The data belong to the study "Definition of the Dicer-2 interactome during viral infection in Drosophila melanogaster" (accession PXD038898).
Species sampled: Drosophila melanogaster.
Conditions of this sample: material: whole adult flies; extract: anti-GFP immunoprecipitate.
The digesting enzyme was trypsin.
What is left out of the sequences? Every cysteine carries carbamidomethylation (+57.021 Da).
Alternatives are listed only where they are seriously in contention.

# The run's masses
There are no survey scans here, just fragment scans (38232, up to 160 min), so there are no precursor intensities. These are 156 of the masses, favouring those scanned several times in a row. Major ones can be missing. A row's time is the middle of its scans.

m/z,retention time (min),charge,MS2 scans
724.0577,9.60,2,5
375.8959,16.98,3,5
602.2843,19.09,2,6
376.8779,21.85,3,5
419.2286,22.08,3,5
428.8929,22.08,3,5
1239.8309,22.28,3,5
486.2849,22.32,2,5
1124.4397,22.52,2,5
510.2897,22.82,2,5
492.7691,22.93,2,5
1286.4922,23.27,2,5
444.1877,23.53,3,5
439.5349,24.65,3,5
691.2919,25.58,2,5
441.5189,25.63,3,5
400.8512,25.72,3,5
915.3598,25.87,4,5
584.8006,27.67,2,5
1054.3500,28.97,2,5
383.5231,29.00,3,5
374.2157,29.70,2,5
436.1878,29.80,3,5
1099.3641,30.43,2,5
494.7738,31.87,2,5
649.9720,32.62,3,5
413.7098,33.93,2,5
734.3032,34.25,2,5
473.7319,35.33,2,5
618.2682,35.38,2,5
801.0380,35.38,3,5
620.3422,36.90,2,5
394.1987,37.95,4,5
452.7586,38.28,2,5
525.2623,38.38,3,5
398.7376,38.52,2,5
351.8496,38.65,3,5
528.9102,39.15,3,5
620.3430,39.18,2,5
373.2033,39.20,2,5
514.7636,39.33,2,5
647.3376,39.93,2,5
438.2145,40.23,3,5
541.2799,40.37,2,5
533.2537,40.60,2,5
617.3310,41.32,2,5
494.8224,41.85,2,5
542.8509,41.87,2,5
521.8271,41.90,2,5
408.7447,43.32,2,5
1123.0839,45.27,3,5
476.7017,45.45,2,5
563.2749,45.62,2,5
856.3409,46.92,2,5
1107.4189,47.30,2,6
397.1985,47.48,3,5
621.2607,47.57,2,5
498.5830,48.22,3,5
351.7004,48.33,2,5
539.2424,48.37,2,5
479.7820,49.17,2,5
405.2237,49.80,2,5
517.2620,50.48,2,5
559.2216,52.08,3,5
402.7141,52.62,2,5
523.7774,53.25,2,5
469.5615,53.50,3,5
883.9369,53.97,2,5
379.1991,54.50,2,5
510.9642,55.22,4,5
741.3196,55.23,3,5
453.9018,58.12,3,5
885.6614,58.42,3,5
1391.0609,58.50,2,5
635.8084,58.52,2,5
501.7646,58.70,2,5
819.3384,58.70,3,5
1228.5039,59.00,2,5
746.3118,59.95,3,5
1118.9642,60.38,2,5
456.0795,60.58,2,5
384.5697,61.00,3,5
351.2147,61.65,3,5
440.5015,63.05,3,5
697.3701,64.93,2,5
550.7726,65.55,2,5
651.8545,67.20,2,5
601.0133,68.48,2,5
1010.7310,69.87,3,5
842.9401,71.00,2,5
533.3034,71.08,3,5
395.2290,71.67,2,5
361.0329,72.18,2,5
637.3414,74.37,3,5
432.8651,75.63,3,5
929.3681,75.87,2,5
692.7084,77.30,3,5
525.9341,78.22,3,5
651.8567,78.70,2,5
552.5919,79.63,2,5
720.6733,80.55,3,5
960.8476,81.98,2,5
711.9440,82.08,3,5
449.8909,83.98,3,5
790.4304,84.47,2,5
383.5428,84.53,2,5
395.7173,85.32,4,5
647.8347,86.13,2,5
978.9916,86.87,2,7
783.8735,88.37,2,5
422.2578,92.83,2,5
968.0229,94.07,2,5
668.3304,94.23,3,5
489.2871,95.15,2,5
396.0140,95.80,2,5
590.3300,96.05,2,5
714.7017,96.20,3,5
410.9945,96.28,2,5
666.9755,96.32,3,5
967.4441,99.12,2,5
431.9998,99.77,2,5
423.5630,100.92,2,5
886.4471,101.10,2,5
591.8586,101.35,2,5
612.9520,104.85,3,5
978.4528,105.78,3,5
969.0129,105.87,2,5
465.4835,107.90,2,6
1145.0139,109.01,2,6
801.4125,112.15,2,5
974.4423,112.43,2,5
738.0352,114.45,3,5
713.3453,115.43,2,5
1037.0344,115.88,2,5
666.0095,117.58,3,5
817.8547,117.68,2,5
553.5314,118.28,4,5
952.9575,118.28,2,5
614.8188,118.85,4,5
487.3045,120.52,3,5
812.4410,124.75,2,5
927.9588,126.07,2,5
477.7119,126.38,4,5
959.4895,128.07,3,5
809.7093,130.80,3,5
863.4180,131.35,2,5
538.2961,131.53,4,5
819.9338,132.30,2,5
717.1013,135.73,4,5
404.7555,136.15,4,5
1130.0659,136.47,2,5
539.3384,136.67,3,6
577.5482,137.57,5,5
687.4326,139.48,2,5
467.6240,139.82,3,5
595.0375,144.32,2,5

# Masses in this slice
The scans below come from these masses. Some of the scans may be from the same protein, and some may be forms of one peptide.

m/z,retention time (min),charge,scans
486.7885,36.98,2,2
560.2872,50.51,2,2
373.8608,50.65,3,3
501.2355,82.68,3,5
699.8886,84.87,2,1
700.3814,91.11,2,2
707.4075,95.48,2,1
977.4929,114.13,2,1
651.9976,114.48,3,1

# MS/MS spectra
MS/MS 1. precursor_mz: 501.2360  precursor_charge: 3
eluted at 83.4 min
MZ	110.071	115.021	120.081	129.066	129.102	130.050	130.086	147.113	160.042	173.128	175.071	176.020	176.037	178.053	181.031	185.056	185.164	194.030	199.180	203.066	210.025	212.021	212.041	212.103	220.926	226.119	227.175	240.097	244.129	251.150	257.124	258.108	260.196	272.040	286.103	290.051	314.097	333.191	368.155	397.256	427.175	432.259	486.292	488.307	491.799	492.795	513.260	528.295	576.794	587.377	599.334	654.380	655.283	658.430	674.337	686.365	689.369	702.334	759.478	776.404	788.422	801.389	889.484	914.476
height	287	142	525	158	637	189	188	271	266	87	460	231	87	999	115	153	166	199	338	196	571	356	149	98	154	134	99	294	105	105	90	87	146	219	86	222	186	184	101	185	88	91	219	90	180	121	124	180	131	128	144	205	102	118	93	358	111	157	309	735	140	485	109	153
Candidate peptides:
- DSEQQLDSAMHLK: 0.99
From: Accessory gland-specific peptide 26Aa (Acp26Aa, P10333)
Peak identities: 110.071 -> immonium H, 129.102 -> y1-H2O, 130.086 -> y1-NH3, 147.113 -> y1, 175.071 -> a2, 185.056 -> b2-H2O, 203.066 -> b2, 260.196 -> y2, 314.097 -> b3-H2O, 397.256 -> y3, 427.175 -> SAMH internal, 513.260 -> y9-NH3(2+), 528.295 -> y4, 576.794 -> y10-H2O(2+), 599.334 -> y5, 686.365 -> y6, 801.389 -> y7, 914.476 -> y8

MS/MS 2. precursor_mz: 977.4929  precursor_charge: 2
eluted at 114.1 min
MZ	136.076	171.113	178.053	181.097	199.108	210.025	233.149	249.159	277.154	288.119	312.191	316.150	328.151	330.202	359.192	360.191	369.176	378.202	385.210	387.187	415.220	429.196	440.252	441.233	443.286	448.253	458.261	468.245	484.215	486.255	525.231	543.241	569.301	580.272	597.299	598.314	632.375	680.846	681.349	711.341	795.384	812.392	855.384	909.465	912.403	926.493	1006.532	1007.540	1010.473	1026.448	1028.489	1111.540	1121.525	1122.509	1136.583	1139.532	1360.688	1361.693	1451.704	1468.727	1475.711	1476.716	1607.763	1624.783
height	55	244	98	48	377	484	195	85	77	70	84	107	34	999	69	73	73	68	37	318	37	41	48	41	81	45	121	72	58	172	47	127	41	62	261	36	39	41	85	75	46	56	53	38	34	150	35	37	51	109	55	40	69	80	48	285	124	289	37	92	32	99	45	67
Candidate peptides:
- VATDVPTETNPSQGNLPTL: 0.90
From: Accessory gland-specific peptide 26Aa (Acp26Aa, P10333)
Peak identities: 171.113 -> b2, 233.149 -> y2, 288.119 -> ATD internal, 312.191 -> y3-H2O, 316.150 -> TDV internal, 328.151 -> PTE internal, 330.202 -> y3, 359.192 -> a4, 369.176 -> b4-H2O, 387.187 -> b4, 429.196 -> PTET internal, 443.286 -> y4, 458.261 -> a5, 468.245 -> b5-H2O, 484.215 -> PSQGN internal, 486.255 -> b5, 543.241 -> PTETN internal, 597.299 -> PSQGNL internal, 795.384 -> b8-H2O, 909.465 -> y9-NH3, 926.493 -> y9, 1010.473 -> b10-H2O, 1028.489 -> b10, 1451.704 -> y14-NH3, 1468.727 -> y14, 1607.763 -> b16-NH3, 1624.783 -> b16
Likely co-fragmented peptide: LYTVDPQECTIALSSVR (2+), giving 277.154 -> b2, 378.202 -> b3, 448.253 -> y4, 632.375 -> y6, 1006.532 -> y9, 1360.688 -> y12, 1475.711 -> y13

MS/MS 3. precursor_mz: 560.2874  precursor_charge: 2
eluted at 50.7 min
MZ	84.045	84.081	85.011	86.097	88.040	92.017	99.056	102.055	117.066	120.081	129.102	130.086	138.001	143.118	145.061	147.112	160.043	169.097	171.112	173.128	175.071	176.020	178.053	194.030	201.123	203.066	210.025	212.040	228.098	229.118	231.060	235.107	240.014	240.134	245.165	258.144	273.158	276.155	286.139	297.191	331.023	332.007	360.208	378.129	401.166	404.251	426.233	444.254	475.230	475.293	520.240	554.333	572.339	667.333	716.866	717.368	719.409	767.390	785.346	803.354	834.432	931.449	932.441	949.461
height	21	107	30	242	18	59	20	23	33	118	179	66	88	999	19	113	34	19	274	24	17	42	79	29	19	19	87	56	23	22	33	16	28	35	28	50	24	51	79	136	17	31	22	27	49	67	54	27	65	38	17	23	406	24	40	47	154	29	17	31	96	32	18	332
Candidate peptides:
- GLDDFPAKEK: 0.99
From: Accessory gland-specific peptide 26Aa (Acp26Aa, P10333)
Peak identities: 84.045 -> immonium E-H2O, 84.081 -> immonium K-NH3, 86.097 -> immonium L/I, 88.040 -> immonium D, 102.055 -> immonium E, 120.081 -> immonium F, 129.102 -> y1-H2O, 130.086 -> y1-NH3, 143.118 -> a2, 147.112 -> y1, 169.097 -> PA internal, 171.112 -> b2, 201.123 -> LD-CO internal, 203.066 -> DD-CO internal, 229.118 -> LD internal, 231.060 -> DD internal, 258.144 -> a3, 276.155 -> y2, 286.139 -> b3, 297.191 -> PAK internal, 360.208 -> y6(2+), 378.129 -> DDF internal, 401.166 -> b4, 404.251 -> y3, 426.233 -> PAKE internal, 475.230 -> y8(2+), 554.333 -> y5-H2O, 572.339 -> y5, 719.409 -> y6, 834.432 -> y7, 931.449 -> y8-H2O, 932.441 -> y8-NH3, 949.461 -> y8

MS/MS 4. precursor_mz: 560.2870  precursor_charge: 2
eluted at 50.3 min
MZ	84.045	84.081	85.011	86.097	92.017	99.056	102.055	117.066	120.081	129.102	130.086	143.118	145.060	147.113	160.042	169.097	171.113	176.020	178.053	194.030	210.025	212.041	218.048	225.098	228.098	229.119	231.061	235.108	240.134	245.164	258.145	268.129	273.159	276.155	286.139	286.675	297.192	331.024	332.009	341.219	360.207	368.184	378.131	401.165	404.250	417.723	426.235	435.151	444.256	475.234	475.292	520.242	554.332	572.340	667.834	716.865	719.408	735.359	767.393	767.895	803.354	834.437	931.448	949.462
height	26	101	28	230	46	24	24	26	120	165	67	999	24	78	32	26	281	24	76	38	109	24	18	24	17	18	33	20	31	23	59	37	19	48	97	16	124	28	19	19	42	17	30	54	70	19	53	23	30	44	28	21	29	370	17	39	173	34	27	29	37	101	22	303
The same precursor as scan 3 and at about the same time. The peaks in common include scan 3's y2, y3, y5, y6, y6(2+), y7, y8 and y8(2+).
Candidate peptides:
- GLDDFPAKEK: 0.99
From: Accessory gland-specific peptide 26Aa (Acp26Aa, P10333)
Peak identities: 84.045 -> immonium E-H2O, 84.081 -> immonium K-NH3, 86.097 -> immonium L/I, 102.055 -> immonium E, 120.081 -> immonium F, 129.102 -> y1-H2O, 130.086 -> y1-NH3, 143.118 -> a2, 147.113 -> y1, 169.097 -> PA internal, 171.113 -> b2, 229.119 -> LD internal, 231.061 -> DD internal, 258.145 -> a3, 268.129 -> b3-H2O, 276.155 -> y2, 286.139 -> b3, 286.675 -> y5(2+), 297.192 -> PAK internal, 360.207 -> y6(2+), 378.131 -> DDF internal, 401.165 -> b4, 404.250 -> y3, 417.723 -> y7(2+), 426.235 -> PAKE internal, 475.234 -> y8(2+), 475.292 -> y4, 554.332 -> y5-H2O, 572.340 -> y5, 719.408 -> y6, 834.437 -> y7, 931.448 -> y8-H2O, 949.462 -> y8

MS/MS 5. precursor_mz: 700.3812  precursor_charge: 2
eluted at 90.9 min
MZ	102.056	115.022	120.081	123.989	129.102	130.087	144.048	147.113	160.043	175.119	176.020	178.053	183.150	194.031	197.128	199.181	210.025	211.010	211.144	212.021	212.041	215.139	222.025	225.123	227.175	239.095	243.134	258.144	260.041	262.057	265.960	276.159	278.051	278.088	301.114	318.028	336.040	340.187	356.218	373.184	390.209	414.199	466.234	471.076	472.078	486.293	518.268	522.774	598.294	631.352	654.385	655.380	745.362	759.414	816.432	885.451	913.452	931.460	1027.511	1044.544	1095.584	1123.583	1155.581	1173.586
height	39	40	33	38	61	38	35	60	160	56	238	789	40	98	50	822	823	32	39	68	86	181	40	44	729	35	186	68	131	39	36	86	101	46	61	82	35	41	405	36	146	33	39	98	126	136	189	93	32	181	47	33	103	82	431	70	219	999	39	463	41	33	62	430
Candidate peptides:
- LLELN[Deamidated]GQLQNTR: 0.99
From: Accessory gland-specific peptide 26Aa (Acp26Aa, P10333)
Peak identities: 102.056 -> immonium E, 175.119 -> y1, 199.181 -> a2, 215.139 -> LE-CO internal, 225.123 -> LE-H2O internal, 227.175 -> b2, 243.134 -> LE internal, 301.114 -> N[Deamidated]GQ internal, 356.218 -> b3, 373.184 -> y3-NH3, 390.209 -> y3, 414.199 -> LN[Deamidated]GQ internal, 466.234 -> y8(2+), 518.268 -> y4, 522.774 -> y9(2+), 631.352 -> y5, 759.414 -> y6, 816.432 -> y7, 913.452 -> y8-H2O, 931.460 -> y8, 1027.511 -> y9-NH3, 1044.544 -> y9, 1155.581 -> y10-H2O, 1173.586 -> y10

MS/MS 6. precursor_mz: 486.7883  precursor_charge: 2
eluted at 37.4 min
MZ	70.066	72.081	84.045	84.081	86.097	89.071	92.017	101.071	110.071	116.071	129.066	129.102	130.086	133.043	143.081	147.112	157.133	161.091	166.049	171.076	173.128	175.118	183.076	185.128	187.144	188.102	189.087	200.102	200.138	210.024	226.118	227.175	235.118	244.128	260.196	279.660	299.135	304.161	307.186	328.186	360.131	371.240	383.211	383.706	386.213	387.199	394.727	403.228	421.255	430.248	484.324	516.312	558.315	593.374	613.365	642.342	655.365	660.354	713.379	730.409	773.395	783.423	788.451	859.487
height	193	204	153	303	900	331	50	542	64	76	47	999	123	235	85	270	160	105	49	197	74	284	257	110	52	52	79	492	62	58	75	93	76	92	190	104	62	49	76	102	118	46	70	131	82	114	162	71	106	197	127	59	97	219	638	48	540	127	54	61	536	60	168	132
Candidate peptides:
- IAKDDVALK: 0.99
From: Accessory gland-specific peptide 26Aa (Acp26Aa, P10333)
Peak identities: 72.081 -> immonium V, 84.081 -> immonium K-NH3, 86.097 -> immonium L/I, 129.102 -> y1-H2O, 130.086 -> y1-NH3, 147.112 -> y1, 157.133 -> a2, 185.128 -> b2, 260.196 -> y2, 386.213 -> y7-NH3(2+), 394.727 -> y7(2+), 430.248 -> y8(2+), 642.342 -> b6, 660.354 -> y6, 713.379 -> b7, 788.451 -> y7, 859.487 -> y8
Likely co-fragmented peptide: AQCPIVER (2+), giving 175.118 -> y1, 200.102 -> b2, 304.161 -> y2, 360.131 -> b3, 403.228 -> y3, 516.312 -> y4, 613.365 -> y5, 773.395 -> y6

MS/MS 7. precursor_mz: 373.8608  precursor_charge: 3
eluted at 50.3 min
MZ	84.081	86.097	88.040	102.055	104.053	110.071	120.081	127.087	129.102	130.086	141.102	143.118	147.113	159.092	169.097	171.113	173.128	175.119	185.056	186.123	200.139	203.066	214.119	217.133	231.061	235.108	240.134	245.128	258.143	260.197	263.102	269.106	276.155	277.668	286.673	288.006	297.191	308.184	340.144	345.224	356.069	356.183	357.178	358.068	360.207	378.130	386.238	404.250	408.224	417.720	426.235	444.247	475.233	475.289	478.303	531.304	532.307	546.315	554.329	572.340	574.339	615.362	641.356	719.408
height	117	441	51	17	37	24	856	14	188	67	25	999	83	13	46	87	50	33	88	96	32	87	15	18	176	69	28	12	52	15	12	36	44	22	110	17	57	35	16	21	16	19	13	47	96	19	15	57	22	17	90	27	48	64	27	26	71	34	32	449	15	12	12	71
Same neutral mass as scan 3, at another charge and at about the same time. Shared peaks include that scan's b2, y1, y2, y3, y5, y6, y6(2+) and y8(2+).
Candidate peptides:
- GLDDFPAKEK: 0.99
From: Accessory gland-specific peptide 26Aa (Acp26Aa, P10333)
Peak identities: 84.081 -> immonium K-NH3, 86.097 -> immonium L/I, 88.040 -> immonium D, 102.055 -> immonium E, 120.081 -> immonium F, 129.102 -> y1-H2O, 130.086 -> y1-NH3, 141.102 -> PA-CO internal, 143.118 -> a2, 147.113 -> y1, 169.097 -> PA internal, 171.113 -> b2, 200.139 -> AK internal, 203.066 -> DD-CO internal, 217.133 -> FP-CO internal, 231.061 -> DD internal, 235.108 -> DF-CO internal, 245.128 -> FP internal, 258.143 -> a3, 263.102 -> DF internal, 276.155 -> y2, 277.668 -> y5-H2O(2+), 286.673 -> y5(2+), 297.191 -> PAK internal, 360.207 -> y6(2+), 378.130 -> DDF internal, 386.238 -> y3-H2O, 404.250 -> y3, 417.720 -> y7(2+), 426.235 -> PAKE internal, 475.233 -> y8(2+), 475.289 -> y4, 554.329 -> y5-H2O, 572.340 -> y5, 719.408 -> y6

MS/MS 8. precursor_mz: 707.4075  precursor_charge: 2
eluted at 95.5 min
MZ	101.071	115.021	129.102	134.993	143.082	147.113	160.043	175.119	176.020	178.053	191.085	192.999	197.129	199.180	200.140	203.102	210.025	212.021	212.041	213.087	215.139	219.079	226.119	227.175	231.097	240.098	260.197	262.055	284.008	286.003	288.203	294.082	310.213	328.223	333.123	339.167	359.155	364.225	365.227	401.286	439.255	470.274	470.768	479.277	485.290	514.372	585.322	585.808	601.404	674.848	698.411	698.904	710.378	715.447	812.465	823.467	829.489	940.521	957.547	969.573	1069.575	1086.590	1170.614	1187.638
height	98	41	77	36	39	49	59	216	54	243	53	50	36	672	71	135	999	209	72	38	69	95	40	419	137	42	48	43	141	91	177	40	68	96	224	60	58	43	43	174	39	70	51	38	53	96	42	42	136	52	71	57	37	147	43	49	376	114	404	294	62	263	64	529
Candidate peptides:
- LLTEQNNSLLLR: 0.99
From: Accessory gland-specific peptide 26Aa (Acp26Aa, P10333)
Peak identities: 101.071 -> immonium Q, 175.119 -> y1, 197.129 -> LT-H2O internal, 199.180 -> a2, 203.102 -> TE-CO internal, 213.087 -> TE-H2O internal, 215.139 -> LT internal, 227.175 -> b2, 231.097 -> TE internal, 288.203 -> y2, 310.213 -> b3-H2O, 328.223 -> b3, 359.155 -> TEQ internal, 401.286 -> y3, 439.255 -> b4-H2O, 470.274 -> y8-H2O(2+), 470.768 -> y8-NH3(2+), 479.277 -> y8(2+), 514.372 -> y4, 585.322 -> b5, 585.808 -> y10-NH3(2+), 601.404 -> y5, 715.447 -> y6, 812.465 -> y7-NH3, 829.489 -> y7, 940.521 -> y8-NH3, 957.547 -> y8, 1086.590 -> y9, 1170.614 -> y10-NH3, 1187.638 -> y10

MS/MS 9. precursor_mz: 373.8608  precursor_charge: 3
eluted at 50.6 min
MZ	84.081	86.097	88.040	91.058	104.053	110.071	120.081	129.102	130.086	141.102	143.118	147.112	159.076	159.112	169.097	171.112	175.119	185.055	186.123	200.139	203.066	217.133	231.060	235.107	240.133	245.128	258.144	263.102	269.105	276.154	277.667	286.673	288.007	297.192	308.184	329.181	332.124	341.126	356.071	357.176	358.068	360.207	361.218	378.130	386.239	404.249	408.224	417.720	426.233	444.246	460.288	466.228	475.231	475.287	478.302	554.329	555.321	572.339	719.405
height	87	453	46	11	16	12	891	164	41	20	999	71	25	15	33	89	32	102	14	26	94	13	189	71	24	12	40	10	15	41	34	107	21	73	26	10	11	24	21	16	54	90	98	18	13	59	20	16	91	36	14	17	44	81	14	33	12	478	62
The same precursor as scan 7 and at about the same time. Recurring here: scan 7's y3, y4, y5, y5(2+), y6, y6(2+), y7(2+) and y8(2+).
Candidate peptides:
- GLDDFPAKEK: 0.99
From: Accessory gland-specific peptide 26Aa (Acp26Aa, P10333)
Peak identities: 84.081 -> immonium K-NH3, 86.097 -> immonium L/I, 88.040 -> immonium D, 120.081 -> immonium F, 129.102 -> y1-H2O, 130.086 -> y1-NH3, 141.102 -> PA-CO internal, 143.118 -> a2, 147.112 -> y1, 169.097 -> PA internal, 171.112 -> b2, 200.139 -> AK internal, 203.066 -> DD-CO internal, 217.133 -> FP-CO internal, 231.060 -> DD internal, 235.107 -> DF-CO internal, 245.128 -> FP internal, 258.144 -> a3, 263.102 -> DF internal, 276.154 -> y2, 277.667 -> y5-H2O(2+), 286.673 -> y5(2+), 297.192 -> PAK internal, 329.181 -> AKE internal, 360.207 -> y6(2+), 378.130 -> DDF internal, 386.239 -> y3-H2O, 404.249 -> y3, 417.720 -> y7(2+), 426.233 -> PAKE internal, 466.228 -> y8-H2O(2+), 475.231 -> y8(2+), 475.287 -> y4, 554.329 -> y5-H2O, 572.339 -> y5, 719.405 -> y6

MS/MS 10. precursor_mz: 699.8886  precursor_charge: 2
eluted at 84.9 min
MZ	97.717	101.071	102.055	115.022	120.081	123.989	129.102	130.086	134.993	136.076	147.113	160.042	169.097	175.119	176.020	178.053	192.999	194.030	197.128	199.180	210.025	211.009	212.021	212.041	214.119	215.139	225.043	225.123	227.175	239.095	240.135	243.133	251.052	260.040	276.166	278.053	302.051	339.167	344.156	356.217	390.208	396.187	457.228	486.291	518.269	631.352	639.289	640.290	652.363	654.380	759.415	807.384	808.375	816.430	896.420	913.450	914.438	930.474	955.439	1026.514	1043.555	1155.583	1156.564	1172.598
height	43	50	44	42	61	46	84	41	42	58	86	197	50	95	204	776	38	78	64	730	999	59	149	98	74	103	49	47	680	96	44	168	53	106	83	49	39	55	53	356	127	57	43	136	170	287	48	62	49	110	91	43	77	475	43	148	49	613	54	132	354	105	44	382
Against scan 5, this peptide measures about 0.99 Da lighter. Recurring here: scan 5's b2, b3, y1, y3, y4, y5, y6 and y7. Shifted by that mass: scan 5's y8 to 930.474, y9 to 1043.555, y10 to 1172.598.
Candidate peptides:
- LLELNGQLQNTR: 0.99
From: Accessory gland-specific peptide 26Aa (Acp26Aa, P10333)
Peak identities: 101.071 -> immonium Q, 102.055 -> immonium E, 175.119 -> y1, 199.180 -> a2, 215.139 -> LE-CO internal, 225.123 -> LE-H2O internal, 227.175 -> b2, 243.133 -> LE internal, 276.166 -> y2, 344.156 -> QNT internal, 356.217 -> b3, 390.208 -> y3, 457.228 -> y8-NH3(2+), 518.269 -> y4, 631.352 -> y5, 759.415 -> y6, 816.430 -> y7, 913.450 -> y8-NH3, 930.474 -> y8, 1043.555 -> y9, 1155.583 -> y10-NH3, 1172.598 -> y10

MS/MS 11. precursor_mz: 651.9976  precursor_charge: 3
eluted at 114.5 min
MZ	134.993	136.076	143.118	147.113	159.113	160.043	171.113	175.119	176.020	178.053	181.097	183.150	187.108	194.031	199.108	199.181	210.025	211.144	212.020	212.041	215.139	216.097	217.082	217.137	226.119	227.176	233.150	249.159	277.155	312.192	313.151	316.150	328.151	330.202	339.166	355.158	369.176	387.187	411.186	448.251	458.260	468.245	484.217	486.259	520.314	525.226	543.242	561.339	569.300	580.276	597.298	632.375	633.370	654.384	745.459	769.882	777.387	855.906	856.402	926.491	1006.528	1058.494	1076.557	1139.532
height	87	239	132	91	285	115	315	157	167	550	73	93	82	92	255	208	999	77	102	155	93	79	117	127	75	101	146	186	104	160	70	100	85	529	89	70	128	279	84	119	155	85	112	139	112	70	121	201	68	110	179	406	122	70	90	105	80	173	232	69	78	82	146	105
Same neutral mass as scan 2, in a different charge state and at about the same time. The peaks in common include that scan's b2, b4, b5, y2, y3 and y9.
Candidate peptides:
- VATDVPTETNPSQGNLPTL: 0.90
From: Accessory gland-specific peptide 26Aa (Acp26Aa, P10333)
Peak identities: 143.118 -> a2, 171.113 -> b2, 215.139 -> y2-H2O, 233.150 -> y2, 312.192 -> y3-H2O, 313.151 -> TNP internal, 316.150 -> TDV internal, 328.151 -> PTE internal, 330.202 -> y3, 369.176 -> b4-H2O, 387.187 -> b4, 458.260 -> a5, 468.245 -> b5-H2O, 484.217 -> PSQGN internal, 486.259 -> b5, 543.242 -> PTETN internal, 597.298 -> PSQGNL internal, 926.491 -> y9

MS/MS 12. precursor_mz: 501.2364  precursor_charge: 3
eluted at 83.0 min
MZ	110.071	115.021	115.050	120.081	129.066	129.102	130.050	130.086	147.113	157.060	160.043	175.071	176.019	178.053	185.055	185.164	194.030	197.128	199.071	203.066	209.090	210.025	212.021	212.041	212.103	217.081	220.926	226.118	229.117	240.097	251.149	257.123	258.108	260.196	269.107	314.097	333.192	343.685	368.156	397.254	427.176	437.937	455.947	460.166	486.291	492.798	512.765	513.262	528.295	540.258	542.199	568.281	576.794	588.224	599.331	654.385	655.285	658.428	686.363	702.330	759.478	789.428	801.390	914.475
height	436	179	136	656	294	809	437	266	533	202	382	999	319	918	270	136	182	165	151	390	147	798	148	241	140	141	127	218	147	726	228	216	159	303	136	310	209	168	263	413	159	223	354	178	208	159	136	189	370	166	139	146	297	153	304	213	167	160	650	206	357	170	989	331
The same precursor as scan 1 and at about the same time. Shared peaks include scan 1's y1, y2, y3, y4, y5, y6, y7 and y8.
Candidate peptides:
- DSEQQLDSAMHLK: 0.99
From: Accessory gland-specific peptide 26Aa (Acp26Aa, P10333)
Peak identities: 110.071 -> immonium H, 129.102 -> y1-H2O, 130.086 -> y1-NH3, 147.113 -> y1, 175.071 -> a2, 185.055 -> b2-H2O, 203.066 -> b2, 260.196 -> y2, 314.097 -> b3-H2O, 343.685 -> y6(2+), 397.254 -> y3, 427.176 -> SAMH internal, 460.166 -> b4, 512.765 -> y9-H2O(2+), 513.262 -> y9-NH3(2+), 528.295 -> y4, 576.794 -> y10-H2O(2+), 588.224 -> b5, 599.331 -> y5, 686.363 -> y6, 801.390 -> y7, 914.475 -> y8

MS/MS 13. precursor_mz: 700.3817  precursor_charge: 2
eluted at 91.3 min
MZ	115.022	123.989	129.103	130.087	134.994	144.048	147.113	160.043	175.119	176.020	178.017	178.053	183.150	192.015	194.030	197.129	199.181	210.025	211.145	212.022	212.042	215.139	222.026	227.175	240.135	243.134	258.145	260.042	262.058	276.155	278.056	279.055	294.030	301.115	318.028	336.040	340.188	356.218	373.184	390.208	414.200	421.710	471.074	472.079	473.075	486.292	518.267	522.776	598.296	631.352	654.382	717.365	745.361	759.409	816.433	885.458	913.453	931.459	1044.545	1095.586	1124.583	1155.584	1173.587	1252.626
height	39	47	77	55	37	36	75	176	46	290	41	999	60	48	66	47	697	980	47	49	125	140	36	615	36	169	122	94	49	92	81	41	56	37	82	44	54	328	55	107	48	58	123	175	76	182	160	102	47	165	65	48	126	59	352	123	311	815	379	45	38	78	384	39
The same precursor as scan 5 and at about the same time. The peaks in common include scan 5's y4, y5, y6, y7, y8, y9, y9(2+) and y10.
Candidate peptides:
- LLELN[Deamidated]GQLQNTR: 0.99
From: Accessory gland-specific peptide 26Aa (Acp26Aa, P10333)
Peak identities: 175.119 -> y1, 199.181 -> a2, 215.139 -> LE-CO internal, 227.175 -> b2, 243.134 -> LE internal, 301.115 -> N[Deamidated]GQ internal, 356.218 -> b3, 373.184 -> y3-NH3, 390.208 -> y3, 414.200 -> LN[Deamidated]GQ internal, 518.267 -> y4, 522.776 -> y9(2+), 631.352 -> y5, 759.409 -> y6, 816.433 -> y7, 913.453 -> y8-H2O, 931.459 -> y8, 1044.545 -> y9, 1155.584 -> y10-H2O, 1173.587 -> y10

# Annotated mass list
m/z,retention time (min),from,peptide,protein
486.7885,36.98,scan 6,IAKDDVALK,Acp26Aa
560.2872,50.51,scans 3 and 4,GLDDFPAKEK,Acp26Aa
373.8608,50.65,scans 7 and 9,GLDDFPAKEK,Acp26Aa
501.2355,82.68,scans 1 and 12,DSEQQLDSAMHLK,Acp26Aa
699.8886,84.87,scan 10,LLELNGQLQNTR,Acp26Aa
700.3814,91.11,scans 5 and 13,LLELN[Deamidated]GQLQNTR,Acp26Aa
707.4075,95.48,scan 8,LLTEQNNSLLLR,Acp26Aa
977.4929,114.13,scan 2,VATDVPTETNPSQGNLPTL,Acp26Aa
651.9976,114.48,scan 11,VATDVPTETNPSQGNLPTL,Acp26Aa

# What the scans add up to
- Scans 1, 2, 3, 4, 5, 6, 7, 8, 9, 10, 11, 12 and 13: 6 peptides of Accessory gland-specific peptide 26Aa (Acp26Aa, P10333). These scans cover residues 21-33, 56-64, 108-117, 133-144, 182-193 and 246-264 of its 264 residues.